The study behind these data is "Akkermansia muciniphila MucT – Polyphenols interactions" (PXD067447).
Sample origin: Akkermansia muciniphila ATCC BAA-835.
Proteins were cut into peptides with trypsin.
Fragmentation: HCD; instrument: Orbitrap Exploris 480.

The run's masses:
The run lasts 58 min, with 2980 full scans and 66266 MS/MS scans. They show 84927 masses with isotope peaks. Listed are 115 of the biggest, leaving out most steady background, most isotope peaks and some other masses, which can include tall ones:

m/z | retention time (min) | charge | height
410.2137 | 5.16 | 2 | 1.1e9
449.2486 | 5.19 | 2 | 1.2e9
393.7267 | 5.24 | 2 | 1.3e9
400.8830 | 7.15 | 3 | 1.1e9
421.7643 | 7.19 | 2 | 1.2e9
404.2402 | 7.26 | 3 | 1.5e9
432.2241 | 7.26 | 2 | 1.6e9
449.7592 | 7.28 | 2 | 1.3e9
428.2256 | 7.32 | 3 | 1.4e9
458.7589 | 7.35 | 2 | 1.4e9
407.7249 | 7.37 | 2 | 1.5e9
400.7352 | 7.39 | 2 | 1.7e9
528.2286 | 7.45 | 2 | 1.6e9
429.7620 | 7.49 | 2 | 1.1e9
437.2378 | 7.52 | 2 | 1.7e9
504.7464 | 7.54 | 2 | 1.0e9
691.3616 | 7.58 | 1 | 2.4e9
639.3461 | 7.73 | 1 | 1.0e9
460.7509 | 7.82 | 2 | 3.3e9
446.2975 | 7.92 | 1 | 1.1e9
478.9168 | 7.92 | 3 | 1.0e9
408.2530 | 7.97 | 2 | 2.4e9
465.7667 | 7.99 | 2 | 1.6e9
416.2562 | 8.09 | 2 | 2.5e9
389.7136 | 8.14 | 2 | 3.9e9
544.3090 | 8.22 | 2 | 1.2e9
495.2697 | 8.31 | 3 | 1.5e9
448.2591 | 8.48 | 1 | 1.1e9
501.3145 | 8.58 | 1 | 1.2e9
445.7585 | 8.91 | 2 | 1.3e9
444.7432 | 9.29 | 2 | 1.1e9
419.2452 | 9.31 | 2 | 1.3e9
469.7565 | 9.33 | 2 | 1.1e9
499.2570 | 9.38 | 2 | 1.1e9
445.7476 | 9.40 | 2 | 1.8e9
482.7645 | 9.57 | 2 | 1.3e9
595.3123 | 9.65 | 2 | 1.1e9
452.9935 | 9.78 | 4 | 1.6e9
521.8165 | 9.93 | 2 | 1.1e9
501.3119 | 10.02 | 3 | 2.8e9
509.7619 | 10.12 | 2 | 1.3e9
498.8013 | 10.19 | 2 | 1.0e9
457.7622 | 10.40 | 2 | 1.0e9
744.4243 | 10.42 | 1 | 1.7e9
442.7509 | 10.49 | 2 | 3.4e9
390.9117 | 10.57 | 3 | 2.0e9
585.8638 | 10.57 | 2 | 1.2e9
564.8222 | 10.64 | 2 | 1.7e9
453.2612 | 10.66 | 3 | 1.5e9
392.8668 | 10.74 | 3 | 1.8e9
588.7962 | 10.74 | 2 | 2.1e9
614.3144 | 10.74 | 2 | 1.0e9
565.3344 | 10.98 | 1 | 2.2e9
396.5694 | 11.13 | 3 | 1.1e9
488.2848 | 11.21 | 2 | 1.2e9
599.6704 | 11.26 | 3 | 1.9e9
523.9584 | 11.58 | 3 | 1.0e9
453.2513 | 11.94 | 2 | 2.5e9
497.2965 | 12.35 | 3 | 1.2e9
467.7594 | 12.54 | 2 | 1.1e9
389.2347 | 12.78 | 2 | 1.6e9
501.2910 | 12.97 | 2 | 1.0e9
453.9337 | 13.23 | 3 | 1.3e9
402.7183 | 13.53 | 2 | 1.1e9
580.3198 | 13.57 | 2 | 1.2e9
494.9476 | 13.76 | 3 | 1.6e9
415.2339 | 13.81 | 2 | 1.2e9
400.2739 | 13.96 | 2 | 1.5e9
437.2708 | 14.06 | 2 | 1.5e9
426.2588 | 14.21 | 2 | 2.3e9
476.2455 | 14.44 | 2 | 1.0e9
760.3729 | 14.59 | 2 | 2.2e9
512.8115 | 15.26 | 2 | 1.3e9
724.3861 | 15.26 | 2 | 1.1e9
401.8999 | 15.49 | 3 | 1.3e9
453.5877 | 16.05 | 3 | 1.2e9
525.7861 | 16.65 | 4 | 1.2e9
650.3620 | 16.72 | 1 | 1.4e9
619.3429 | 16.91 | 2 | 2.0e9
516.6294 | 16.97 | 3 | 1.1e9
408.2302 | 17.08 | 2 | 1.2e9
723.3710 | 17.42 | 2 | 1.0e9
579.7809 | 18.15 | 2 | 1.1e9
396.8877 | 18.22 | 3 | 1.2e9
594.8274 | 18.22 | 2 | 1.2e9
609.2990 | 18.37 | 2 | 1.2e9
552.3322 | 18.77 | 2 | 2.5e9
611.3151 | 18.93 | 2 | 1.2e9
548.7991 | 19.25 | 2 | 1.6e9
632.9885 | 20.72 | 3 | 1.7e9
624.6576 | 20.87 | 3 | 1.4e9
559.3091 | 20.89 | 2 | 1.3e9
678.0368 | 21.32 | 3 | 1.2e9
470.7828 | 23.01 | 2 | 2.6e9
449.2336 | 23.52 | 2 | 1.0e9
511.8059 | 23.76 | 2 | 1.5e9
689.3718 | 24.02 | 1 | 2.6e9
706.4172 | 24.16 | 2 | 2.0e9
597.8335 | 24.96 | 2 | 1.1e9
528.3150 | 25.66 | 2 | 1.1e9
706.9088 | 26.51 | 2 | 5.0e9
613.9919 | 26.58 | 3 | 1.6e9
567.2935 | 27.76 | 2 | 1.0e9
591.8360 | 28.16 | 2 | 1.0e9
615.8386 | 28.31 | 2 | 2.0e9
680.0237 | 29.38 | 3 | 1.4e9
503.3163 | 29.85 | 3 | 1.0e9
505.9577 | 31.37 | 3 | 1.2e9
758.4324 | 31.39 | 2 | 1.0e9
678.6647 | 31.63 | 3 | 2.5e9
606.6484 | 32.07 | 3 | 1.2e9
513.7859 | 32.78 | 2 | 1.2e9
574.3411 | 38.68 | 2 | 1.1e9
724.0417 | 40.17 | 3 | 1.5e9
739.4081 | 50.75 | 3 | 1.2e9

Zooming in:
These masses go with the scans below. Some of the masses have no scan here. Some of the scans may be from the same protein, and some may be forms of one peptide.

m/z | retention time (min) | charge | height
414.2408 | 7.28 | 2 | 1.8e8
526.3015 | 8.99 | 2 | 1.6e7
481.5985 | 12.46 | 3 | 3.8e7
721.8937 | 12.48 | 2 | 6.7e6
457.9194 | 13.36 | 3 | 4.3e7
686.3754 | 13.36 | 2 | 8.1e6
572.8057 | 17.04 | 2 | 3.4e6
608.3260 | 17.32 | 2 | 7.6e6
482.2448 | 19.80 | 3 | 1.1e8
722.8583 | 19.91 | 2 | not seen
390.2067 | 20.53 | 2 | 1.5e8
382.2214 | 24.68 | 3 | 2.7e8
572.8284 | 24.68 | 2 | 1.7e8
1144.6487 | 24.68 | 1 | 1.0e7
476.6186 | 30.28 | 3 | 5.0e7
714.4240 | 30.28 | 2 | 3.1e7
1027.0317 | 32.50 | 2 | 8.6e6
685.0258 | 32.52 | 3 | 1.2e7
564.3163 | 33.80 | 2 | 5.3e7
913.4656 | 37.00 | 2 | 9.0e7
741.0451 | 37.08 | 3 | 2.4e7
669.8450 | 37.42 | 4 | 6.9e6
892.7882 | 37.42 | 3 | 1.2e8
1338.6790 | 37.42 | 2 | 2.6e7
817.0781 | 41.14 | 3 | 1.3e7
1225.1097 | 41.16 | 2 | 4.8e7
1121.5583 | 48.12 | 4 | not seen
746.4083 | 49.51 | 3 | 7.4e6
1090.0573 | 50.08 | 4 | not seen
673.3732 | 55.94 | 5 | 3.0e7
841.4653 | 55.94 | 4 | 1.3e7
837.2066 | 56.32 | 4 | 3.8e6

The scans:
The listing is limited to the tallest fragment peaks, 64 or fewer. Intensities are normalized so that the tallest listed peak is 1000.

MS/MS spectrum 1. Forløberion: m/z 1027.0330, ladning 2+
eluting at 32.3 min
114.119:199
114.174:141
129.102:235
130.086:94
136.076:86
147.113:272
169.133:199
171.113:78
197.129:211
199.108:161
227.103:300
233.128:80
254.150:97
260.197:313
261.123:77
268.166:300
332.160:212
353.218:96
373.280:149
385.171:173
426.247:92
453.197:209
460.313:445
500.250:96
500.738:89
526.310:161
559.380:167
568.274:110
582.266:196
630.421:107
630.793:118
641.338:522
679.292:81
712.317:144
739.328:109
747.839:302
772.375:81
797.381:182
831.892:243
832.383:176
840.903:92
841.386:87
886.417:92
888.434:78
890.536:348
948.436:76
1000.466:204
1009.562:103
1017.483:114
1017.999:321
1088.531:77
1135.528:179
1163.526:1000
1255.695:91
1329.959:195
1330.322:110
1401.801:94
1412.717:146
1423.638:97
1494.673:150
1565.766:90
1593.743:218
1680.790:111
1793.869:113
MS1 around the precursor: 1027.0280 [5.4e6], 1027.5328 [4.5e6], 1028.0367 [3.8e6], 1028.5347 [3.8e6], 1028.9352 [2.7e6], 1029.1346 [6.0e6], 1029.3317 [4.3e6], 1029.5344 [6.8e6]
Annotation: y1 +K (147.11), y2 +L (260.20), y3 +L (373.28), y4 +S (460.31), y5 +V (559.38), y6 +A (630.42), y8 +PY (890.54), y12 (1412.72), b5 (526.31), b6 +D (641.34), b7 +M (772.38), b8 +N (886.42), b9 +N (1000.47), b9^2 (500.74), b10 +Y (1163.53), b10^2 (582.27), b11^2 +P (630.79), b12 +Y (1423.64), b12^2 (712.32), b13 +A (1494.67), b13^2 (747.84), b14 +V (1593.74), b14^2 (797.38), b15 +S (1680.79), b15^2 (840.90), b16 +L (1793.87), y1-H2O (129.10), y1-NH3 (130.09), b13-NH3^2 (739.33), b15-H2O^2 (831.89), b15-NH3^2 (832.38), b16-H2O^2 (888.43), a10 (1135.53), int AV (171.11), int YP-CO (233.13), int YP (261.12), int PYA (332.16), Imm-Y (136.08)
Candidate peptides:
1. ARQAVDMNNYPYAVSLLK (0.99)
Source protein: Tetratricopeptide repeat protein (Amuc_1443, B2UKZ2)

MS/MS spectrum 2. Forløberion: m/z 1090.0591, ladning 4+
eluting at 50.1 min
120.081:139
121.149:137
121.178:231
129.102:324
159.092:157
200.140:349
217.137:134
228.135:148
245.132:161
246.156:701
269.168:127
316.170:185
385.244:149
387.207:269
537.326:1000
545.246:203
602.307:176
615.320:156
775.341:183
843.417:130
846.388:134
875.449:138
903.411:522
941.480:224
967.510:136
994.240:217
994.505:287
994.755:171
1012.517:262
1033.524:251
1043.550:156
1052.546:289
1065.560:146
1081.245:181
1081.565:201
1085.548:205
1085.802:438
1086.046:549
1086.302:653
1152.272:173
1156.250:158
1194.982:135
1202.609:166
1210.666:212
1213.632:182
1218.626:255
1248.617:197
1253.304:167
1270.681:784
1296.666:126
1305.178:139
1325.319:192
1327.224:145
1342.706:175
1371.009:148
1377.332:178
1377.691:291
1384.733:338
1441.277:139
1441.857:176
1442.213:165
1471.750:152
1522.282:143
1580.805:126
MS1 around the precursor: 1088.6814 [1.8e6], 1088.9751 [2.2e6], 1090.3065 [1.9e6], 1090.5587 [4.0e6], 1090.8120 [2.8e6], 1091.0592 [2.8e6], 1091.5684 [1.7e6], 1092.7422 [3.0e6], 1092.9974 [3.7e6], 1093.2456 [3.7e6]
Annotation: no ion series assigned
Candidate peptides: no confident match

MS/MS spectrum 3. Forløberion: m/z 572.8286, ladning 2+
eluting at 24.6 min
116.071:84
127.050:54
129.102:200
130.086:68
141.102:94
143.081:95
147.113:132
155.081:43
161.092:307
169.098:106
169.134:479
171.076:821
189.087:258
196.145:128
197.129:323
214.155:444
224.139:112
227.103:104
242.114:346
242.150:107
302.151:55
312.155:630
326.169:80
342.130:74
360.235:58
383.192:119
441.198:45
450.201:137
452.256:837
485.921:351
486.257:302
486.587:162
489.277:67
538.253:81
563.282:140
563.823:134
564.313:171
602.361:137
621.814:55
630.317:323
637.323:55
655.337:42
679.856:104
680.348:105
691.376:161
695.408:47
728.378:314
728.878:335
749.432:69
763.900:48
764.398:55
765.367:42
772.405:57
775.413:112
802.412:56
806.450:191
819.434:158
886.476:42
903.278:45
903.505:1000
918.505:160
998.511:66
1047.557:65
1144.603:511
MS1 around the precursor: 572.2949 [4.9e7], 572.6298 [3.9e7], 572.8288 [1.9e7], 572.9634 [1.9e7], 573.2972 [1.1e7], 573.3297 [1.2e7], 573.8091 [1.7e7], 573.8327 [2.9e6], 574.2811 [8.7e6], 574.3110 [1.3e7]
Annotation: y1 +K (147.11), y3 +GR (360.24), y4 +E (489.28), y5 +L (602.36), y6 +F (749.43), y7 +G (806.45), y8 +P (903.51), y8^2 (452.26), b2 +QL (242.15), y1-H2O (129.10), y1-NH3 (130.09), y8-NH3 (886.48), b2-H2O (224.14), a2 (214.16), precursor-H2O^2 (563.82), precursor-NH3^2 (564.31), int PGF (302.15)
Candidate peptides:
1. QLPGFLEGRK (0.99)
Source protein: Tetratricopeptide repeat protein (Amuc_1443, B2UKZ2)
Probable second peptide in the scan: TSAPVDPEVQKLCAEK [z=3] - b2 (189.09), y4 (450.20), y5 (563.28), y6 (691.38), y7 (819.43), y8 (918.51), y9 (1047.56), y10 (1144.60)

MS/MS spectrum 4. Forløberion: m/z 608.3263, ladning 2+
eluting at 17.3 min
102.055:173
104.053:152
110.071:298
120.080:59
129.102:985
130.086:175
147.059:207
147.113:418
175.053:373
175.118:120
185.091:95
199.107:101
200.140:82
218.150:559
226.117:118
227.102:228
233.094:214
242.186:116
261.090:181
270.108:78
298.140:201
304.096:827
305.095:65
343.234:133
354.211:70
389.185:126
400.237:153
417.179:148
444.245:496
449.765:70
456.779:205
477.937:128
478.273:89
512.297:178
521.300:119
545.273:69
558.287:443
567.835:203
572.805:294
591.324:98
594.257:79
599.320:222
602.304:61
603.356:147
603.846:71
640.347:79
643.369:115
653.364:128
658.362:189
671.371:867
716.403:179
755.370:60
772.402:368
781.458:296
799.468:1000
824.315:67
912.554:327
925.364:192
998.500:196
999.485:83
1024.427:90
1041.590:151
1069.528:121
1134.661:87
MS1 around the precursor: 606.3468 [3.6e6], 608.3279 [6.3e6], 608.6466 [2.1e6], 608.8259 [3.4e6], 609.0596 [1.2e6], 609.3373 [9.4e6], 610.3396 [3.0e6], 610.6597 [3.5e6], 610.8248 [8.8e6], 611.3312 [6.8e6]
Annotation: y1 +K (147.11), y2 +A (218.15), y4 +PE (444.25), y5 +N (558.29), y6 +L (671.37), y7 +K (799.47), y7^2 (400.24), y8 +I (912.55), y8^2 (456.78), y9 +E (1041.59), y9^2 (521.30), y10^2 +C (572.81), b2 +AC (175.05), b3 +E (304.10), b4 +I (417.18), b5 +K (545.27), b6 +L (658.36), b7 +N (772.40), b9 +PE (998.50), b10 +A (1069.53), y1-H2O (129.10), y1-NH3 (130.09), y2-H2O (200.14), y6-H2O (653.36), y7-H2O (781.46), y9-H2O^2 (512.30), b6-H2O (640.35), b7-NH3 (755.37), a2 (147.06), a4 (389.19), precursor-H2O^2 (599.32), int PE-CO (199.11), int PE (227.10), int IK (242.19), int PEA (298.14), Imm-E (102.06)
Candidate peptides:
1. ACEIKLNPEAK (0.99)
Source protein: Tetratricopeptide repeat protein (Amuc_1443, B2UKZ2)

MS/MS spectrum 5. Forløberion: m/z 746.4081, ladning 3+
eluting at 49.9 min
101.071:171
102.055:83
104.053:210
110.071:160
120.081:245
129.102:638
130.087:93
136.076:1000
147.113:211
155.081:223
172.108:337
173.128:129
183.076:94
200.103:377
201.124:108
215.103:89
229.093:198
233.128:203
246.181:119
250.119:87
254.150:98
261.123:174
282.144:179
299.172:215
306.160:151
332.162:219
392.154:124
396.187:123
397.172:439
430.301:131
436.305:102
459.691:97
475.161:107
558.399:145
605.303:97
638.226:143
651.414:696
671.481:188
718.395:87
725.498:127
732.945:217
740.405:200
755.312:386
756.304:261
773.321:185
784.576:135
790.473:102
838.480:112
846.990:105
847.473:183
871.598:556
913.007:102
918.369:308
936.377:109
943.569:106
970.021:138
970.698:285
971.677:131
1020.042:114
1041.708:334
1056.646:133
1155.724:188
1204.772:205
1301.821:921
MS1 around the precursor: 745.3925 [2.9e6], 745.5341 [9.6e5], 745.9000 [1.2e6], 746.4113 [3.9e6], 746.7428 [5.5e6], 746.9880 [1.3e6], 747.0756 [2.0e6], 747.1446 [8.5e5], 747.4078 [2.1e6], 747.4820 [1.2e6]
Annotation: y1 +K (147.11), y2 +V (246.18), y4 +AL (430.30), y5 +K (558.40), y6 +L (671.48), y8 +SL (871.60), y8^2 (436.31), y10 +AV (1041.71), y11 +Y (1204.77), y12 +P (1301.82), y12^2 (651.41), y13^2 +Y (732.95), y15^2 +NN (846.99), y17^2 +DM (970.02), b2 +QA (200.10), b3 +V (299.17), b7 (773.32), y1-H2O (129.10), y1-NH3 (130.09), y15-NH3^2 (838.48), b2-NH3 (183.08), b3-NH3 (282.14), b4-H2O (396.19), b4-NH3 (397.17), b7-H2O (755.31), b7-NH3 (756.30), a1 (101.07), a2 (172.11), precursor-H2O^3 (740.41), int SL-CO (173.13), int SL (201.12), int VD (215.10), int NN (229.09), int YP-CO (233.13), int YP (261.12), int PYA (332.16), int NNY (392.15), int DMNN (475.16), Imm-M (104.05), Imm-Y (136.08)
Candidate peptides:
1. QAVDMNNYPYAVSLLKALVK (0.99)
Source protein: Tetratricopeptide repeat protein (Amuc_1443, B2UKZ2)

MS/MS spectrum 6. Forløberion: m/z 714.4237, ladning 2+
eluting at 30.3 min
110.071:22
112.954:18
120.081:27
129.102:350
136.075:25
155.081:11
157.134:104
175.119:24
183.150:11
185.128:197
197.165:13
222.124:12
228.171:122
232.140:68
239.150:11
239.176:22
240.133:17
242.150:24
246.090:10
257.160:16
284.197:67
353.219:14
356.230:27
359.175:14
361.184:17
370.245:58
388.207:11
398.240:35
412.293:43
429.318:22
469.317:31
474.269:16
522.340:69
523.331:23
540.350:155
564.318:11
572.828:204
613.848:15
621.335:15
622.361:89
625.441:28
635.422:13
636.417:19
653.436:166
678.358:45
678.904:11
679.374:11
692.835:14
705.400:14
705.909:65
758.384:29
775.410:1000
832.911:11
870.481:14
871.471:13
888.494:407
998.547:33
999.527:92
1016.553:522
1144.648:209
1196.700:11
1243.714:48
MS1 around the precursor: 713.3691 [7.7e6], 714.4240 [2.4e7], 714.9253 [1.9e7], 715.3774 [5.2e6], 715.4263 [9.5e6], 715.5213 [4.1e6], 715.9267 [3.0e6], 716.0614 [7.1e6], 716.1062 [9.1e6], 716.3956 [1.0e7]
Annotation: y1 +R (175.12), y2 +G (232.14), y3 +E (361.18), y4 +L (474.27), y5 +F (621.34), y6 +G (678.36), y7 +P (775.41), y7^2 (388.21), y8 +L (888.49), y9 +Q (1016.55), y10 +K (1144.65), y10^2 (572.83), y11 +V (1243.71), y11^2 (622.36), y12^2 +L (678.90), b2 +AL (185.13), b3 +V (284.20), b4 +K (412.29), b5 +Q (540.35), b6 +L (653.44), b11 (1196.70), y7-NH3 (758.38), y8-H2O (870.48), y8-NH3 (871.47), y9-H2O (998.55), y9-NH3 (999.53), y10-NH3^2 (564.32), y11-NH3^2 (613.85), b5-H2O (522.34), b6-H2O (635.42), a2 (157.13), a6 (625.44), precursor-NH3^2 (705.91), int PG (155.08), int VK (228.17), int QL (242.15), int KQ (257.16), int VKQ (356.23), int KQL (370.25), int LVKQ (469.32), Imm-F (120.08)
Candidate peptides:
1. ALVKQLPGFLEGR (0.99)
Source protein: Tetratricopeptide repeat protein (Amuc_1443, B2UKZ2)

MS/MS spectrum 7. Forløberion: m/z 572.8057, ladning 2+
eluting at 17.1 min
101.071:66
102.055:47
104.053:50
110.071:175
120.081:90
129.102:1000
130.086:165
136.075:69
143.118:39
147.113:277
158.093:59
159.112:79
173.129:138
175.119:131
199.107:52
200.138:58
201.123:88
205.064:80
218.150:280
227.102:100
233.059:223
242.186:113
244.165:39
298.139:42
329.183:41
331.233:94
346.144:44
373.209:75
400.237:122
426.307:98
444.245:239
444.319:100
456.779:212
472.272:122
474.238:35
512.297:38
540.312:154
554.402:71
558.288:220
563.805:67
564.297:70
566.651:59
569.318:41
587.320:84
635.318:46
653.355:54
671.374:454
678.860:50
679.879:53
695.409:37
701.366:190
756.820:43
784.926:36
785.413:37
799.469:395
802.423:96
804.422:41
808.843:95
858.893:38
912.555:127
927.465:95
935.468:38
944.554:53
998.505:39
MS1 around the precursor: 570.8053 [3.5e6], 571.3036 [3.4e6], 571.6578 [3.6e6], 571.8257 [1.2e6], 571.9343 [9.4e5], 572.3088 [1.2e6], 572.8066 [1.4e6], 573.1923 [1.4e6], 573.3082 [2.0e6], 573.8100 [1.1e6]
Compared with scan 4, this peptide measures about 71.04 Da lighter. Recurring here: that scan's y2, y4, y5, y6, y7, y7^2, y8 and y8^2. Moved by the same mass: that scan's b3 to 233.06 (b2 here), b4 to 346.14 (b3 here), b5 to 474.24 (b4 here), b6 to 587.32 (b5 here), b7 to 701.37 (b6 here).
Annotation: y1 +K (147.11), y2 +A (218.15), y4 +PE (444.25), y5 +N (558.29), y6 +L (671.37), y7 +K (799.47), y7^2 (400.24), y8 +I (912.56), y8^2 (456.78), b2 +CE (233.06), b3 +I (346.14), b4 +K (474.24), b5 +L (587.32), b6 +N (701.37), b8 +PE (927.47), b9 +A (998.51), y1-H2O (129.10), y1-NH3 (130.09), y2-H2O (200.14), y2-NH3 (201.12), y3-H2O (329.18), y6-H2O (653.36), y9-H2O^2 (512.30), b5-H2O (569.32), a2 (205.06), precursor-H2O^2 (563.81), precursor-NH3^2 (564.30), int PE-CO (199.11), int PE (227.10), int IK (242.19), int PEA (298.14), Imm-E (102.06)
Candidate peptides:
1. CEIKLNPEAK (0.99)
Source protein: Tetratricopeptide repeat protein (Amuc_1443, B2UKZ2)

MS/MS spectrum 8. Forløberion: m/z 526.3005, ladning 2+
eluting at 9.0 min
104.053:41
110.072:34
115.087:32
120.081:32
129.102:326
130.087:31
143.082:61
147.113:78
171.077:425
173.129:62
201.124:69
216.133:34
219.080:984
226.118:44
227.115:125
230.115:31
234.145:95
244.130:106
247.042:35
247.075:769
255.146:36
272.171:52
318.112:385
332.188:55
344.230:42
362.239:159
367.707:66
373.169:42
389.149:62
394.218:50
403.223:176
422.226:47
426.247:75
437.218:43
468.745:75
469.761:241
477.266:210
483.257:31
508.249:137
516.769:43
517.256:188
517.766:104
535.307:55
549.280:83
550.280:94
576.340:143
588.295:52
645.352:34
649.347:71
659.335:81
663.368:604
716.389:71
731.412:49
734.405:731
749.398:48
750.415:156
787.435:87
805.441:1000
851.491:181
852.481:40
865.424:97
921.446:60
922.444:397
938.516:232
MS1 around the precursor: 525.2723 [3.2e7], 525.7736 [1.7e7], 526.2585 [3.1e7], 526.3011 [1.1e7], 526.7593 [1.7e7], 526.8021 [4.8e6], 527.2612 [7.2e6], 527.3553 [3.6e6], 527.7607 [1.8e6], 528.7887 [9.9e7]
Annotation: y1 +K (147.11), y2 +S (234.15), y4 +TS (422.23), y5 +L (535.31), y8 +TSK (851.49), y8^2 (426.25), y9 +S (938.52), y9^2 (469.76), b2 +IS (201.12), y1-H2O (129.10), y1-NH3 (130.09), y2-H2O (216.13), a2 (173.13)
Candidate peptides:
1. ISTSKLTSSK (0.90)
Source protein: Tetratricopeptide repeat protein (Amuc_1443, B2UKZ2)
Probable second peptide in the scan: DMAASVDKSK [z=2] - b2 (247.08), b3 (318.11), y3 (362.24), b4 (389.15), y4 (477.27), y5 (576.34), y6 (663.37), y7 (734.41), y8 (805.44)

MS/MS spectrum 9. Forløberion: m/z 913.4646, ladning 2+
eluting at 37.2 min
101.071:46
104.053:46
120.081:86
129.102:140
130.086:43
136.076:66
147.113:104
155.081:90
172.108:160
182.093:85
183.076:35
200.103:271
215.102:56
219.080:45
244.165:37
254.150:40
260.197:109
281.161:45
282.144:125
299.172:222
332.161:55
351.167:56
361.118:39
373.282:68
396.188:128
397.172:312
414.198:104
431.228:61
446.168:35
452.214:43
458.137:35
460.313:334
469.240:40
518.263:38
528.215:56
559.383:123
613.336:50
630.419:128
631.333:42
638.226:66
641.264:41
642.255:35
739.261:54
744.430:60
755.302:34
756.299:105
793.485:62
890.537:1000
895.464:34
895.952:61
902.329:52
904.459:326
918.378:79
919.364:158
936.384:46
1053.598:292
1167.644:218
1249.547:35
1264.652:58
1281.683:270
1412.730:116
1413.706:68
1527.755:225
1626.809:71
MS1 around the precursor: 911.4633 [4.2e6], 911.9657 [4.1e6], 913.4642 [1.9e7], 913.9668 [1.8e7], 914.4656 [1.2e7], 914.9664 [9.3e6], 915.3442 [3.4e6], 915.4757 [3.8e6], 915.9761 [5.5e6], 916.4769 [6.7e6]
Against scan 1, this peptide measures about 227.14 Da lighter. Shared peaks include scan 1's y1, y2, y3, y4, y5, y6, y8 and y12. Shifted by that mass: scan 1's b5 to 299.17 (b3 here), b6 to 414.20 (b4 here), b10 to 936.38 (b8 here).
Annotation: y1 +K (147.11), y2 +L (260.20), y3 +L (373.28), y4 +S (460.31), y5 +V (559.38), y6 +A (630.42), y7 +Y (793.49), y8 +P (890.54), y9 +Y (1053.60), y10 +N (1167.64), y11 +N (1281.68), y12 +M (1412.73), y13 +D (1527.76), y14 +V (1626.81), b2 +QA (200.10), b3 +V (299.17), b4 +D (414.20), b8 (936.38), y1-H2O (129.10), y1-NH3 (130.09), y11-NH3 (1264.65), b2-H2O (182.09), b2-NH3 (183.08), b3-H2O (281.16), b3-NH3 (282.14), b4-H2O (396.19), b4-NH3 (397.17), b5-NH3 (528.22), b6-H2O (641.26), b6-NH3 (642.26), b7-NH3 (756.30), b8-H2O (918.38), b8-NH3 (919.36), a1 (101.07), a2 (172.11), precursor-H2O^2 (904.46), int VD (215.10), int PYA (332.16), int DMN (361.12), int PYAV (431.23), int PYAVS (518.26), Imm-M (104.05), Imm-Y (136.08)
Candidate peptides:
1. QAVDMNNYPYAVSLLK (0.99)
Source protein: Tetratricopeptide repeat protein (Amuc_1443, B2UKZ2)

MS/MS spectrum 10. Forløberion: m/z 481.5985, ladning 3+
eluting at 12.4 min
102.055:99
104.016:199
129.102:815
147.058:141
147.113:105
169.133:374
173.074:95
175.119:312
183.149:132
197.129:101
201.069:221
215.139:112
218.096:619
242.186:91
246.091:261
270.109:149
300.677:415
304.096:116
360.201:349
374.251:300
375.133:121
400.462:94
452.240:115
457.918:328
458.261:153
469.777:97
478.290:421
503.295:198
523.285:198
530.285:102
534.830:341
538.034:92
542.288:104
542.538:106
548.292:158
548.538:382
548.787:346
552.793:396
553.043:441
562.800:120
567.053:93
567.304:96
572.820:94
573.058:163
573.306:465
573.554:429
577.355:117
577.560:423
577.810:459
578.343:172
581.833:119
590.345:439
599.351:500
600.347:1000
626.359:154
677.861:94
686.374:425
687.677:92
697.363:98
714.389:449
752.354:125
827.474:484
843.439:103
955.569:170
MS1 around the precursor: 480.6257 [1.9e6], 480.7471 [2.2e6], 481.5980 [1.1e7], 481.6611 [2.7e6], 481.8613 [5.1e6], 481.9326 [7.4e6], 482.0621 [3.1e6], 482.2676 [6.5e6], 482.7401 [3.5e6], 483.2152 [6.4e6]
Annotation: y1 +R (175.12), y3 +AK (374.25), y4 +E (503.30), y5 +P (600.35), y5^2 (300.68), y6 +N (714.39), y7 +L (827.47), y8 +K (955.57), y8^2 (478.29), y9^2 +I (534.83), y10^2 +E (599.35), y11^2 +C[Propionamide] (686.37), y11^3 (457.92), b2 +AC[Propionamide] (246.09), b3 +E (375.13), b7 (843.44), y6-NH3 (697.36), y8-NH3^2 (469.78), y10-H2O^2 (590.35), y11-NH3^2 (677.86), a2 (218.10), int IK (242.19), int C[Propionamide]E (304.10), Imm-E (102.06)
Candidate peptides:
1. AC[Propionamide]EIKLNPEAKR (0.90)
Source protein: Tetratricopeptide repeat protein (Amuc_1443, B2UKZ2)

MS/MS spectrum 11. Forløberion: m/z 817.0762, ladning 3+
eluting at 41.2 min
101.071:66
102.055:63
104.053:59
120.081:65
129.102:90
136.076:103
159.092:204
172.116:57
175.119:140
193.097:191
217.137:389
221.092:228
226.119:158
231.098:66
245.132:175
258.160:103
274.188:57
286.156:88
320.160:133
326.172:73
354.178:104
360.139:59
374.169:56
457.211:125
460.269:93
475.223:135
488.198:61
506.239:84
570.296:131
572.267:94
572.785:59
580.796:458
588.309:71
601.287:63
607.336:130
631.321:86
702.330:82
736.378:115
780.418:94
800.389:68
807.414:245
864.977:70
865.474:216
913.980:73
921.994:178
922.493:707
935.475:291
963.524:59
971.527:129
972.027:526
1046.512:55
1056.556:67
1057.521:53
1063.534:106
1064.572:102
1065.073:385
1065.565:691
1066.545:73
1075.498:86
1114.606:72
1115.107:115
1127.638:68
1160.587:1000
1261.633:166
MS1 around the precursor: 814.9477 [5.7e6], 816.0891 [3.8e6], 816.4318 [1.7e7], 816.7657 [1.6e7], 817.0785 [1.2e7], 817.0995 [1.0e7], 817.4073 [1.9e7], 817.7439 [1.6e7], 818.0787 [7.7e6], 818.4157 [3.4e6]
Annotation: y1 +R (175.12), y2 +V (274.19), y3 +W (460.27), y4 +F (607.34), y5 +E (736.38), y6 +A (807.41), y7 +Q (935.48), y8 +Q (1063.53), y9 +P (1160.59), y9^2 (580.80), y10 +T (1261.63), y10^2 (631.32), b2 +MI (245.13), b4 +ET (475.22), b5 +I (588.31), b9 (1075.50), y8-NH3 (1046.51), b4-H2O (457.21), b5-H2O (570.30), b7-H2O (800.39), a2 (217.14), int PQ (226.12), int ET (231.10), int WV-CO (258.16), int WV (286.16), int PQQ (354.18), int TEE (360.14), int TEEQ (488.20), Imm-Q (101.07), Imm-E (102.06), Imm-M (104.05), Imm-F (120.08), Imm-W (159.09)
Candidate peptides:
1. MIETITEEQLTPQQAEFWVR (0.99)
Source protein: Tetratricopeptide repeat protein (Amuc_1443, B2UKZ2)

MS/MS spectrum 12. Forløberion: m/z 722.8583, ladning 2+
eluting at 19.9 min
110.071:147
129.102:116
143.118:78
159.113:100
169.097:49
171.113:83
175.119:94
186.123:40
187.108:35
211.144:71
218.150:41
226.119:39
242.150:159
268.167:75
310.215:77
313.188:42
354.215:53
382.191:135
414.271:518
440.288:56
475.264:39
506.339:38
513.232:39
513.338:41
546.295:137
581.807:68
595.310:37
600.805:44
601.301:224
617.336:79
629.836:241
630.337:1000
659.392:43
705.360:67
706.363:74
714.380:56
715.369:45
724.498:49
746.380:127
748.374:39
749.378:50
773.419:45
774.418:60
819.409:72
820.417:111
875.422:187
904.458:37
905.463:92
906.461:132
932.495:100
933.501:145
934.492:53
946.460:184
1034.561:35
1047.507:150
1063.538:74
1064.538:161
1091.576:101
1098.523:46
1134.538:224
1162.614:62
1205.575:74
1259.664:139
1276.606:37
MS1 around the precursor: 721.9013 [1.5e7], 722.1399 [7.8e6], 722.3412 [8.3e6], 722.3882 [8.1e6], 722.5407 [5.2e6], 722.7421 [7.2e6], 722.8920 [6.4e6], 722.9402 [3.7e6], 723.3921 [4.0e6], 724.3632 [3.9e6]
Annotation: y1 +R (175.12), y6 (748.37), y7 +A (819.41), y8 +L (932.50), y9 +M (1063.54), y10^2 +H (600.81), b3 +MLH (382.19), b4 +M (513.23), Imm-H (110.07)
Candidate peptides:
1. MLHMLASHYVSR (0.90)
Source protein: Tetratricopeptide repeat protein (Amuc_1443, B2UKZ2)

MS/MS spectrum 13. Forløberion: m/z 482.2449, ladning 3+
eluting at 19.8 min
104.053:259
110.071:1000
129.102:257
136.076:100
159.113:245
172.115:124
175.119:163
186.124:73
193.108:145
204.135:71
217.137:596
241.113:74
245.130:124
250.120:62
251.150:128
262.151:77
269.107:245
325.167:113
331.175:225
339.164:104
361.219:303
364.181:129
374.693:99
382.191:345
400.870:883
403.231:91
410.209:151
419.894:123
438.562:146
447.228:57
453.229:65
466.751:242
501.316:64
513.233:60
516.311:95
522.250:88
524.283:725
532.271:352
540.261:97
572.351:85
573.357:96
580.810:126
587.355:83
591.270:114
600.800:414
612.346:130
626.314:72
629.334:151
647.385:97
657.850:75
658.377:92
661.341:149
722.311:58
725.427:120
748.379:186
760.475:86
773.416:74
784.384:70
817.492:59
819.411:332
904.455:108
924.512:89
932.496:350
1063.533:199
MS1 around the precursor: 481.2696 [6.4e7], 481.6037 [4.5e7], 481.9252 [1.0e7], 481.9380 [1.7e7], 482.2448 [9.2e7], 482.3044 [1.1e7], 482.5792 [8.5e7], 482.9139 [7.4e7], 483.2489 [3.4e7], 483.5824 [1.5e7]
Same neutral mass as scan 12, at another charge and at about the same time. Recurring here: that scan's b3, b4, y1, y6, y7, y8, y9 and y10^2.
Annotation: y1 +R (175.12), y2 +S (262.15), y3 +V (361.22), y4 +Y (524.28), y5 +H (661.34), y5^2 (331.18), y6 +S (748.38), y6^2 (374.69), y7 +A (819.41), y7^2 (410.21), y8 +L (932.50), y8^2 (466.75), y9 +M (1063.53), y9^2 (532.27), y10^2 +H (600.80), y10^3 (400.87), y11^3 +L (438.56), b2 +ML (245.13), b3 +H (382.19), b4 +M (513.23), b5 +L (626.31), b7 +AS (784.38), b3-H2O (364.18), a2 (217.14), int HM-CO (241.11), int LH (251.15), int HM (269.11), int HMLA (453.23), Imm-M (104.05), Imm-H (110.07), Imm-Y (136.08)
Candidate peptides:
1. MLHMLASHYVSR (0.99)
Source protein: Tetratricopeptide repeat protein (Amuc_1443, B2UKZ2)

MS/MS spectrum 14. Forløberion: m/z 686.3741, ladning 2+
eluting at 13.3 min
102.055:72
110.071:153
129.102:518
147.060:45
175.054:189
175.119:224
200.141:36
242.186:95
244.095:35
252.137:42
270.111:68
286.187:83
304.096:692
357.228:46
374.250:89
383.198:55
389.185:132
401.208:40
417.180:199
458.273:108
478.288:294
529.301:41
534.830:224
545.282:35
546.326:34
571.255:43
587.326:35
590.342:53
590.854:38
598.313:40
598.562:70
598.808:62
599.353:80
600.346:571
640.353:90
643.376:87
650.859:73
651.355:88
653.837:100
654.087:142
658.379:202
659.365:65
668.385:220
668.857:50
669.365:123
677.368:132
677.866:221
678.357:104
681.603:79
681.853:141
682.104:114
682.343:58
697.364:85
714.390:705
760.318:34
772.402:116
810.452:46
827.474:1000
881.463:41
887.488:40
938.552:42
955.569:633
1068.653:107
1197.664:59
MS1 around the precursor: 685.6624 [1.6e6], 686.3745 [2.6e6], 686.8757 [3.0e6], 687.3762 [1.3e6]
Compared with scan 10, this peptide measures about 71.04 Da lighter. Recurring here: scan 10's y3, y5, y6, y7, y8, y8^2, y9^2 and y10^2. Moved by the same mass, divided by the ion's charge: that scan's b2 to 175.05, b3 to 304.10, b7 to 772.40, y11^2 to 650.86.
Annotation: y1 +R (175.12), y3 +AK (374.25), y5 +PE (600.35), y6 +N (714.39), y7 +L (827.47), y8 +K (955.57), y8^2 (478.29), y9 +I (1068.65), y9^2 (534.83), y10^2 +E (599.35), y11^2 +C (650.86), b2 +AC (175.05), b3 +E (304.10), b4 +I (417.18), b7 +KLN (772.40), y2-NH3 (286.19), y3-NH3 (357.23), y6-NH3 (697.36), y7-NH3 (810.45), y10-H2O^2 (590.34), b6-H2O (640.35), a2 (147.06), a4 (389.19), precursor-H2O^2 (677.37), precursor-NH3^2 (677.87), int AK (200.14), int IK (242.19), Imm-E (102.06)
Candidate peptides:
1. ACEIKLNPEAKR (0.99)
Source protein: Tetratricopeptide repeat protein (Amuc_1443, B2UKZ2)

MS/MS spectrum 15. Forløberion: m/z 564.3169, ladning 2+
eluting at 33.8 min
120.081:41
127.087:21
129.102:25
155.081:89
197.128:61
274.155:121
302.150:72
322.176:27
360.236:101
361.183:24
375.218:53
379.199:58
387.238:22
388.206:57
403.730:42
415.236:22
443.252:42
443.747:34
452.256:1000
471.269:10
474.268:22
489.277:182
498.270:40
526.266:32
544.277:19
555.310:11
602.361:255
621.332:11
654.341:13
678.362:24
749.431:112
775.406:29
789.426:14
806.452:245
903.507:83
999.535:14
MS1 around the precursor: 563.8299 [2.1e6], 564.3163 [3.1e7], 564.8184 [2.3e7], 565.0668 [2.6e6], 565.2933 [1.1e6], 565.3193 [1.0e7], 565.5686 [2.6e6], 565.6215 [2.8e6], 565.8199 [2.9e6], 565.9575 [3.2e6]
Against scan 3, this peptide measures about 17.02 Da lighter. Recurring here: that scan's y3, y4, y5, y6, y7, y8 and y8^2.
Annotation: y3 +GRK (360.24), y4 +E (489.28), y5 +L (602.36), y6 +F (749.43), y6^2 (375.22), y7 +G (806.45), y7^2 (403.73), y8 +P (903.51), y8^2 (452.26), b3 +[Gln->pyro-Glu]-QLP (322.18), b4 +G (379.20), b5 +F (526.27), y1-H2O (129.10), y4-H2O (471.27), y7-NH3 (789.43), y8-H2O^2 (443.25), y8-NH3^2 (443.75), b4-H2O (361.18), a2 (197.13), a5 (498.27), precursor-H2O^2 (555.31), int PG-CO (127.09), int PG (155.08), int PGF (302.15), int LPGF (415.24), int PGFLE (544.28), Imm-F (120.08)
Candidate peptides:
1. [Gln->pyro-Glu]-QLPGFLEGRK (0.99)
Source protein: Tetratricopeptide repeat protein (Amuc_1443, B2UKZ2)

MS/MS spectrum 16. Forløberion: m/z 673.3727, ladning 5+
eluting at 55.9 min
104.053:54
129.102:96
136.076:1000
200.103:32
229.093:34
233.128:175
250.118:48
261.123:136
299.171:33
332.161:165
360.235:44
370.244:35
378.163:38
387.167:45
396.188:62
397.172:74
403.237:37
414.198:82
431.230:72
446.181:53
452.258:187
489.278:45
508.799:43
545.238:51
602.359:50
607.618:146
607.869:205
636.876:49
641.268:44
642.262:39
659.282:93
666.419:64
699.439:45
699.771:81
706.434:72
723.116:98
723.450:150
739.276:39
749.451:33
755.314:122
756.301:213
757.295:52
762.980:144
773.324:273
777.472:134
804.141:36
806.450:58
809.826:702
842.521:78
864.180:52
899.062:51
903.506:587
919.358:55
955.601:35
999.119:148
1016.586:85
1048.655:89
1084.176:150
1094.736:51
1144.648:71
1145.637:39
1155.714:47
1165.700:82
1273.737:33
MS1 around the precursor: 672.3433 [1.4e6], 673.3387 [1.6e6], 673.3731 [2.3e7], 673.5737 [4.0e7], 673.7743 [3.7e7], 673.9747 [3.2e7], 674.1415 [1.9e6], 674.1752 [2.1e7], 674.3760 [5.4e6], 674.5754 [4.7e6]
Compared with scan 5, this peptide measures about 1125.62 Da heavier. The peaks in common include that scan's b2, b3 and b7. Moved by the same mass, divided by the ion's charge: that scan's y8^2 to 999.12 (y18^2 here).
Annotation: y3 +GRK (360.24), y4 +E (489.28), y5 +L (602.36), y7 +GF (806.45), y8 +P (903.51), y8^2 (452.26), y9 +L (1016.59), y9^2 (508.80), y10 +Q (1144.65), y11^2 +K (636.88), y15^2 (842.52), y16^2 +L (899.06), y17^2 +L (955.60), y18^2 +S (999.12), y18^3 (666.42), y19^2 +V (1048.66), y19^3 (699.44), y20^2 +A (1084.18), y20^3 (723.12), y21^2 +Y (1165.70), y21^3 (777.47), y22^3 +P (809.83), y23^3 +Y (864.18), b2 +QA (200.10), b3 +V (299.17), b4 +D (414.20), b5 +M (545.24), b6 +N (659.28), b7 +N (773.32), y1-H2O (129.10), b4-H2O (396.19), b4-NH3 (397.17), b6-H2O (641.27), b6-NH3 (642.26), b7-H2O (755.31), b7-NH3 (756.30), b8-NH3 (919.36), int NN (229.09), int YP-CO (233.13), int YP (261.12), int PYA (332.16), int KQL (370.24), int PYAV (431.23), Imm-M (104.05), Imm-Y (136.08), y19^3 iso1 (699.77), y20^3 iso1 (723.45)
Candidate peptides:
1. QAVDMNNYPYAVSLLKALVKQLPGFLEGRK (0.99)
Source protein: Tetratricopeptide repeat protein (Amuc_1443, B2UKZ2)

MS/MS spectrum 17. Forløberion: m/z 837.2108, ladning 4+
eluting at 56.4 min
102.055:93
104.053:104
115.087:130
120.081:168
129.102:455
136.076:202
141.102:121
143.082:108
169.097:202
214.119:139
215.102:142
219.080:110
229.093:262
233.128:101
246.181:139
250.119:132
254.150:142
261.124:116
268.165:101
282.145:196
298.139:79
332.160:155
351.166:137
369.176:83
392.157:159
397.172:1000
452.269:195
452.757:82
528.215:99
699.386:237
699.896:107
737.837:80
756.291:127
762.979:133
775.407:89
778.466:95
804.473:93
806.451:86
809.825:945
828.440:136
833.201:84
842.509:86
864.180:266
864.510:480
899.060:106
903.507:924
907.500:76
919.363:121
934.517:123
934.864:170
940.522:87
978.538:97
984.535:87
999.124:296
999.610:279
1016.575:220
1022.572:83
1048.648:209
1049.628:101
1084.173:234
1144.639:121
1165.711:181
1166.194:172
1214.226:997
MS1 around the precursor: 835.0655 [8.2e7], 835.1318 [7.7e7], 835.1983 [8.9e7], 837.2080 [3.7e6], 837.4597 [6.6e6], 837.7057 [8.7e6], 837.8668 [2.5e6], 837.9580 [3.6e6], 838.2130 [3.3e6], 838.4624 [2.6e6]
Against scan 16, this peptide measures about 17.01 Da lighter. The peaks in common include scan 16's y15^2, y16^2, y18^2, y19^2, y20^2, y21^2, y22^3 and y23^3. Moved by the same mass: that scan's b5 to 528.22.
Annotation: y7 (806.45), y8 +P (903.51), y9 +L (1016.58), y10 +Q (1144.64), y14^2 (778.47), y15^2 +K (842.51), y16^2 +L (899.06), y18^2 +SL (999.12), y19^2 +V (1048.65), y20^2 +A (1084.17), y21^2 +Y (1165.71), y22^2 +P (1214.23), y22^3 (809.83), y23^3 +Y (864.18), b3 +[Gln->pyro-Glu]-QAV (282.15), b4 +D (397.17), b5 +M (528.22), b7 +NN (756.29), b8 +Y (919.36), y1-H2O (129.10), a3 (254.15), a4 (369.18), int VD (215.10), int NN (229.09), int YP-CO (233.13), int YP (261.12), int LPG (268.17), int PYA (332.16), int NNY (392.16), Imm-E (102.06), Imm-M (104.05), Imm-F (120.08), Imm-Y (136.08), y23^3 iso1 (864.51)
Candidate peptides:
1. [Gln->pyro-Glu]-QAVDMNNYPYAVSLLKALVKQLPGFLEGRK (0.99)
Source protein: Tetratricopeptide repeat protein (Amuc_1443, B2UKZ2)

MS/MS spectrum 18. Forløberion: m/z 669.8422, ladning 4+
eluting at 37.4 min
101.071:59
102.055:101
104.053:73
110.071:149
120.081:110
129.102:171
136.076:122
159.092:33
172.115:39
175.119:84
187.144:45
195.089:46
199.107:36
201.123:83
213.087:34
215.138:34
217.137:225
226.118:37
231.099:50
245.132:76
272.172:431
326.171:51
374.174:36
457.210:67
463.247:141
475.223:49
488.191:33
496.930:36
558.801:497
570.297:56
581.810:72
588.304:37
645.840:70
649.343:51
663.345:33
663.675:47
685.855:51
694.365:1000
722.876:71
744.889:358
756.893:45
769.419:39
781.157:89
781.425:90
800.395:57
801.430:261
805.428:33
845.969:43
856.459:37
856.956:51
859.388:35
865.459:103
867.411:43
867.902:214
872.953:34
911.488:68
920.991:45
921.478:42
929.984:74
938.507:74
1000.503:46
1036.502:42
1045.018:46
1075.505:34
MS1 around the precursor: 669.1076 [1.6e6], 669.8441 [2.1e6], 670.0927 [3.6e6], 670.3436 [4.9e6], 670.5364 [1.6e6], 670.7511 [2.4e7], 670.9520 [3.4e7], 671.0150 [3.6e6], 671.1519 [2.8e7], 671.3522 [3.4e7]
Compared with scan 11, this peptide measures about 227.13 Da heavier. Shared peaks include scan 11's b2, b4, b5, b9 and y1. Shifted by that mass, divided by the ion's charge: scan 11's y9^2 to 694.37 (y11^2 here), y10^2 to 744.89 (y12^2 here).
Annotation: y1 +R (175.12), y9^2 (581.81), y10^2 +Q (645.84), y11^2 +P (694.37), y11^3 (463.25), y12^2 +T (744.89), y12^3 (496.93), y13^2 +L (801.43), y14^2 +Q (865.46), y15^2 +E (929.98), y16^3 +E (663.35), y17^2 +T (1045.02), b2 +MI (245.13), b3 +E (374.17), b4 +T (475.22), b5 +I (588.30), b9 (1075.51), y11-NH3^2 (685.86), y14-H2O^2 (856.46), y14-NH3^2 (856.96), y15-NH3^2 (921.48), y17-NH3^2 (1036.50), b4-H2O (457.21), b5-H2O (570.30), b7-H2O (800.40), a2 (217.14), int TI-CO (187.14), int TP (199.11), int ET-H2O (213.09), int TI (215.14), int PQ (226.12), int ET (231.10), Imm-Q (101.07), Imm-E (102.06), Imm-M (104.05), Imm-F (120.08), Imm-W (159.09), y16^3 iso1 (663.68)
Candidate peptides:
1. MIETITEEQLTPQQAEFWVRAR (0.99)
Source protein: Tetratricopeptide repeat protein (Amuc_1443, B2UKZ2)

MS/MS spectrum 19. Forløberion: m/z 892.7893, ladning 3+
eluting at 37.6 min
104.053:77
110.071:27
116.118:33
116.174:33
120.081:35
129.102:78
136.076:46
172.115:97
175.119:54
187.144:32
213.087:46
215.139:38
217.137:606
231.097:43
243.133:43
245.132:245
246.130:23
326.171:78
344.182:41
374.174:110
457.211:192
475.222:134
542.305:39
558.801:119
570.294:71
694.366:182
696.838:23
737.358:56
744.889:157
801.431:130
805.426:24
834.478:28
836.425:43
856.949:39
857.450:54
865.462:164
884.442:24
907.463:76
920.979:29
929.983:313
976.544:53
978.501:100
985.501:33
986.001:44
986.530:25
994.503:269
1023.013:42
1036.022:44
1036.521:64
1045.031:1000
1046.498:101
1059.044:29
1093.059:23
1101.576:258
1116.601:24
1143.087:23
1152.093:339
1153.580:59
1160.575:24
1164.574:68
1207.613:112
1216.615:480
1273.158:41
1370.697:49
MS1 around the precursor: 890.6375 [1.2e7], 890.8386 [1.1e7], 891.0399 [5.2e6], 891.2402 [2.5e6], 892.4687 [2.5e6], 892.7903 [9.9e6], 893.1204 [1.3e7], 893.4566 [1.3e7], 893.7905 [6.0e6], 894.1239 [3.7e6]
The same neutral mass as scan 18, in a different charge state and at about the same time. The peaks in common include that scan's b4, y1, y11^2, y12^2, y13^2, y14^2, y15^2 and y17^2.
Annotation: y1 +R (175.12), y6 (834.48), y11^2 (694.37), y12^2 +T (744.89), y13^2 +L (801.43), y14^2 +Q (865.46), y15^2 +E (929.98), y16^2 +E (994.50), y17^2 +T (1045.03), y18^2 +I (1101.58), y19^2 +T (1152.09), y20^2 +E (1216.62), y21^2 +I (1273.16), b2 +MI (245.13), b3 +E (374.17), b4 +T (475.22), y11-NH3 (1370.70), y14-NH3^2 (856.95), y15-H2O^2 (920.98), y16-H2O^2 (985.50), y17-H2O^2 (1036.02), y17-NH3^2 (1036.52), y18-NH3^2 (1093.06), y19-H2O^2 (1143.09), y20-H2O^2 (1207.61), b4-H2O (457.21), b5-H2O (570.29), a2 (217.14), int TI-CO (187.14), int ET-H2O (213.09), int TI (215.14), int ET (231.10), int IE (243.13), int IET-H2O (326.17), int IET (344.18), Imm-M (104.05), Imm-F (120.08), y14-NH3^2 iso1 (857.45), y16-H2O^2 iso1 (986.00)
Candidate peptides:
1. MIETITEEQLTPQQAEFWVRAR (0.99)
Source protein: Tetratricopeptide repeat protein (Amuc_1443, B2UKZ2)

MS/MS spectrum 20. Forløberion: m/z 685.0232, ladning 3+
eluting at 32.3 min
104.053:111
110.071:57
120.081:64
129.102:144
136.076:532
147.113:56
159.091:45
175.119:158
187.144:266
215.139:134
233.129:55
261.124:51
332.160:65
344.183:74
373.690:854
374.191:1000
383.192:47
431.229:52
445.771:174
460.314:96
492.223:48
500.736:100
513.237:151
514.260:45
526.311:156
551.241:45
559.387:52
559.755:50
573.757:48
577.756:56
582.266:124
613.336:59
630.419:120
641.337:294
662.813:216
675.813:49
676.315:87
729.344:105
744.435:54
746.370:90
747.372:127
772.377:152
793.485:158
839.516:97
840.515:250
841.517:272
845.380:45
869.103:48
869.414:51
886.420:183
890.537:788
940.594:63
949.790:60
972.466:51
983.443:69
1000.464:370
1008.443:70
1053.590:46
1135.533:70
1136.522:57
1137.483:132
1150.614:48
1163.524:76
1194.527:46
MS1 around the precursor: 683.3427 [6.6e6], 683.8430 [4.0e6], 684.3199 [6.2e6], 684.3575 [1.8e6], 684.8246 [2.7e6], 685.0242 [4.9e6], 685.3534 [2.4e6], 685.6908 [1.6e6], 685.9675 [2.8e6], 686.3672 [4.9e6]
Same neutral mass as scan 1, in a different charge state and at about the same time. Shared peaks include that scan's b9^2, b10, b10^2, y1, y4, y5, y6 and y8.
Annotation: y1 +K (147.11), y3^2 +LL (187.14), y4 +S (460.31), y5 +V (559.39), y6 +A (630.42), y7 +Y (793.49), y8 +P (890.54), y8^2 (445.77), y9 +Y (1053.59), b5 (526.31), b6 +D (641.34), b7 +M (772.38), b8 +N (886.42), b9 +N (1000.46), b9^2 (500.74), b10 +Y (1163.52), b10^2 (582.27), y1-H2O (129.10), y10-NH3 (1150.61), b9-NH3 (983.44), b9-NH3^2 (492.22), b10-NH3^2 (573.76), a9 (972.47), a10 (1135.53), int YP-CO (233.13), int YP (261.12), int PYA (332.16), int PYAV (431.23), Imm-M (104.05), Imm-Y (136.08)
Candidate peptides:
1. ARQAVDMNNYPYAVSLLK (0.99)
Source protein: Tetratricopeptide repeat protein (Amuc_1443, B2UKZ2)

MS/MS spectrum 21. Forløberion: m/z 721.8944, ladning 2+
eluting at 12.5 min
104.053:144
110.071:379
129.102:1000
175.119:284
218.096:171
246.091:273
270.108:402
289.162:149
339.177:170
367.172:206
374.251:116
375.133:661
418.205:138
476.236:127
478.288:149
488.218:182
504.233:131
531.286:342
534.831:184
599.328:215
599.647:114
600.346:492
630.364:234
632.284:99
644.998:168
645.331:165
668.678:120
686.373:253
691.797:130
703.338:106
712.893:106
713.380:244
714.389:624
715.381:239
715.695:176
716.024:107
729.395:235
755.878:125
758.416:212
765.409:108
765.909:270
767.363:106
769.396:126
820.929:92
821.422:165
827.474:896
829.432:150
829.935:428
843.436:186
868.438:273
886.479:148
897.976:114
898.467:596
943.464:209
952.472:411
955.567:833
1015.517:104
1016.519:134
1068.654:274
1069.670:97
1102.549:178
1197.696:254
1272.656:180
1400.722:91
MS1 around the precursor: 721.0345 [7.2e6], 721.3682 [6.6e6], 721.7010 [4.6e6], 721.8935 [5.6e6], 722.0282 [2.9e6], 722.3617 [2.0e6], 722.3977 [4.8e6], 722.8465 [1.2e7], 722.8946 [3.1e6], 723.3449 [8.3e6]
Same neutral mass as scan 10, at another charge and at about the same time. Recurring here: that scan's y3, y5, y6, y7, y8, y8^2, y9^2 and y11^2.
Annotation: y1 +R (175.12), y3 +AK (374.25), y5 +PE (600.35), y6 +N (714.39), y7 +L (827.47), y8 +K (955.57), y8^2 (478.29), y9 +I (1068.65), y9^2 (534.83), y10 +E (1197.70), y11^2 +C[Propionamide] (686.37), b2 +AC[Propionamide] (246.09), b3 +E (375.13), b4 +I (488.22), b6 +KL (729.40), b7 +N (843.44), a2 (218.10), precursor-H2O^2 (712.89), precursor-NH3^2 (713.38)
Candidate peptides:
1. AC[Propionamide]EIKLNPEAKR (0.90)
Source protein: Tetratricopeptide repeat protein (Amuc_1443, B2UKZ2)

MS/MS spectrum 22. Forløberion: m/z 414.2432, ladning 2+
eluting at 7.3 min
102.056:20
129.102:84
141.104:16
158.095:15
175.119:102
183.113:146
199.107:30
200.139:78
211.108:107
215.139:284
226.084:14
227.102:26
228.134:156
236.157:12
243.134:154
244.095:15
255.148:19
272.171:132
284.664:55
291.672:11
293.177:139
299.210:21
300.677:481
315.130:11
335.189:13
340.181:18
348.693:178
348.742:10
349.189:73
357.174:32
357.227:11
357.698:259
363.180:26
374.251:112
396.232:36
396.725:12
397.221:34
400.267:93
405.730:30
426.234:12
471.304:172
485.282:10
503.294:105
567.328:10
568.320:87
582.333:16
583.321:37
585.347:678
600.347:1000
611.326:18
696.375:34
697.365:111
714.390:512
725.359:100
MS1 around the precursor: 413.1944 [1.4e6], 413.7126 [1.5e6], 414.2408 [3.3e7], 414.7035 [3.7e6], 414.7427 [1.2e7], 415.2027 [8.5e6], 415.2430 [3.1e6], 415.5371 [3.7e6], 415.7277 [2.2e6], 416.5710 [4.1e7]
Against scan 14, this peptide measures about 544.26 Da lighter. Shared peaks include that scan's y1, y3, y5 and y6. Moved by the same mass: that scan's b7 to 228.13 (b2 here).
Annotation: y1 +R (175.12), y3 +AK (374.25), y4 +E (503.29), y5 +P (600.35), y5^2 (300.68), y6 +N (714.39), y6^2 (357.70), b2 +LN (228.13), y1-NH3 (158.10), y3-NH3 (357.23), y4-H2O (485.28), y5-H2O (582.33), y5-NH3 (583.32), y5-H2O^2 (291.67), y6-H2O (696.38), y6-NH3 (697.37), y6-H2O^2 (348.69), y6-NH3^2 (349.19), b2-NH3 (211.11), a2 (200.14), precursor-NH3^2 (405.73), int PE-CO (199.11), int PE (227.10), int PEAK (426.23), Imm-E (102.06)
Candidate peptides:
1. LNPEAKR (0.98)
Source protein: Tetratricopeptide repeat protein (Amuc_1443, B2UKZ2)

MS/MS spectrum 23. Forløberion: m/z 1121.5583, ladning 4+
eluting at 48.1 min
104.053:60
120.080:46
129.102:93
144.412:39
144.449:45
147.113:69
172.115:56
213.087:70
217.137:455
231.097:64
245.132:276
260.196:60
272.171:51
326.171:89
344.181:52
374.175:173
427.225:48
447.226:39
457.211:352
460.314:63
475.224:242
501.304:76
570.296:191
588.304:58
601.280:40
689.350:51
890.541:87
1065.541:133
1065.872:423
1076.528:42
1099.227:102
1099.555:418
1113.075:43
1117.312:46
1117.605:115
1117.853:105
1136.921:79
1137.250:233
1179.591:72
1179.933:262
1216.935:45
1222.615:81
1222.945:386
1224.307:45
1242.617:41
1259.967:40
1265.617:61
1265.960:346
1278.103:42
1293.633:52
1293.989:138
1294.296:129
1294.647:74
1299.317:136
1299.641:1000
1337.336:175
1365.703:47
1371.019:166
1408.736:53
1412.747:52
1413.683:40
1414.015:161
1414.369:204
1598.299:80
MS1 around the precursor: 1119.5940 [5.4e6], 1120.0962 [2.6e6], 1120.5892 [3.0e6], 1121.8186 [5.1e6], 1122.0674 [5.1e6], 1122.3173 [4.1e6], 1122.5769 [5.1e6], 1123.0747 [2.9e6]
Compared with scan 19, this peptide measures about 1806.86 Da heavier. Shared peaks include scan 19's b2, b3 and b4.
Annotation: y1 +K (147.11), y2 +L (260.20), y4 +SL (460.31), y8 (890.54), y12 (1412.75), y27^3 (1065.54), y28^3 +T (1099.23), y29^3 +L (1136.92), y30^3 +Q (1179.59), y31^3 +E (1222.62), y32^3 +E (1265.62), y33^3 +T (1299.32), y36^3 +ETI (1413.68), b2 +MI (245.13), b3 +E (374.18), b4 +T (475.22), b5 +I (588.30), b6 +T (689.35), b35^3 (1371.02), y1-H2O (129.10), b4-H2O (457.21), b5-H2O (570.30), b21-H2O^2 (1242.62), a2 (217.14), a4 (447.23), precursor-NH3^4 (1117.31), int IET-H2O (326.17), int IET (344.18), Imm-M (104.05), Imm-F (120.08), y27^3 iso1 (1065.87), y29^3 iso1 (1137.25), y30^3 iso1 (1179.93), y36^3 iso1 (1414.02)
Candidate peptides:
1. MIETITEEQLTPQQAEFWVRARQAVDMNNYPYAVSLLK (0.90)
Source protein: Tetratricopeptide repeat protein (Amuc_1443, B2UKZ2)

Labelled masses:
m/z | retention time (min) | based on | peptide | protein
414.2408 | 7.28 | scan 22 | LNPEAKR | Tetratricopeptide repeat protein (B2UKZ2)
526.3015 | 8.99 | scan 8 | ISTSKLTSSK | Tetratricopeptide repeat protein (B2UKZ2)
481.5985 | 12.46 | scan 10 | AC[Propionamide]EIKLNPEAKR | Tetratricopeptide repeat protein (B2UKZ2)
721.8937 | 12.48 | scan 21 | AC[Propionamide]EIKLNPEAKR | Tetratricopeptide repeat protein (B2UKZ2)
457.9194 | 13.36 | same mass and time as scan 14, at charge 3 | ACEIKLNPEAKR | Tetratricopeptide repeat protein (B2UKZ2)
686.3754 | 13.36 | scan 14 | ACEIKLNPEAKR | Tetratricopeptide repeat protein (B2UKZ2)
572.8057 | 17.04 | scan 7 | CEIKLNPEAK | Tetratricopeptide repeat protein (B2UKZ2)
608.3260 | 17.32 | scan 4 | ACEIKLNPEAK | Tetratricopeptide repeat protein (B2UKZ2)
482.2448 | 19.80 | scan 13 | MLHMLASHYVSR | Tetratricopeptide repeat protein (B2UKZ2)
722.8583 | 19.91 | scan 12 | MLHMLASHYVSR | Tetratricopeptide repeat protein (B2UKZ2)
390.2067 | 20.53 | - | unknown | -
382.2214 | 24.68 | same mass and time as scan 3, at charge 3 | QLPGFLEGRK | Tetratricopeptide repeat protein (B2UKZ2)
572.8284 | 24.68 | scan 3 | QLPGFLEGRK | Tetratricopeptide repeat protein (B2UKZ2)
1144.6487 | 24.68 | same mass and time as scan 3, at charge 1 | QLPGFLEGRK | Tetratricopeptide repeat protein (B2UKZ2)
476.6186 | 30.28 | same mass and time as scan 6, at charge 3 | ALVKQLPGFLEGR | Tetratricopeptide repeat protein (B2UKZ2)
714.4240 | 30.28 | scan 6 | ALVKQLPGFLEGR | Tetratricopeptide repeat protein (B2UKZ2)
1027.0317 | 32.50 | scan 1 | ARQAVDMNNYPYAVSLLK | Tetratricopeptide repeat protein (B2UKZ2)
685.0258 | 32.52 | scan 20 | ARQAVDMNNYPYAVSLLK | Tetratricopeptide repeat protein (B2UKZ2)
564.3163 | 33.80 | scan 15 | [Gln->pyro-Glu]-QLPGFLEGRK | Tetratricopeptide repeat protein (B2UKZ2)
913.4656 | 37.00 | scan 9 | QAVDMNNYPYAVSLLK | Tetratricopeptide repeat protein (B2UKZ2)
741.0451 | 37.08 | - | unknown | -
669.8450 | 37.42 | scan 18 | MIETITEEQLTPQQAEFWVRAR | Tetratricopeptide repeat protein (B2UKZ2)
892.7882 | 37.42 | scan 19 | MIETITEEQLTPQQAEFWVRAR | Tetratricopeptide repeat protein (B2UKZ2)
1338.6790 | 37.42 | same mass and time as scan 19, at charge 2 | MIETITEEQLTPQQAEFWVRAR | Tetratricopeptide repeat protein (B2UKZ2)
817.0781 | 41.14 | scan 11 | MIETITEEQLTPQQAEFWVR | Tetratricopeptide repeat protein (B2UKZ2)
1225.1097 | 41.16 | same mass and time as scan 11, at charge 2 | MIETITEEQLTPQQAEFWVR | Tetratricopeptide repeat protein (B2UKZ2)
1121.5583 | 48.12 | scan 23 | MIETITEEQLTPQQAEFWVRARQAVDMNNYPYAVSLLK | Tetratricopeptide repeat protein (B2UKZ2)
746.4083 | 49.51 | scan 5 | QAVDMNNYPYAVSLLKALVK | Tetratricopeptide repeat protein (B2UKZ2)
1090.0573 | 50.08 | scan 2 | unknown | -
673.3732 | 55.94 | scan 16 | QAVDMNNYPYAVSLLKALVKQLPGFLEGRK | Tetratricopeptide repeat protein (B2UKZ2)
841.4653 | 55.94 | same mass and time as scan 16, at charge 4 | QAVDMNNYPYAVSLLKALVKQLPGFLEGRK | Tetratricopeptide repeat protein (B2UKZ2)
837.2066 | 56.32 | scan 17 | [Gln->pyro-Glu]-QAVDMNNYPYAVSLLKALVKQLPGFLEGRK | Tetratricopeptide repeat protein (B2UKZ2)

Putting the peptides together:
- Scans 1, 3, 4, 5, 6, 7, 8, 9, 10, 11, 12, 13, 14, 15, 16, 17, 18, 19, 20, 21, 22 and 23: 15 peptides of Tetratricopeptide repeat protein (Amuc_1443, B2UKZ2). These scans cover residues 1-52, 56-67, 76-85 and 142-153 of its 460 residues.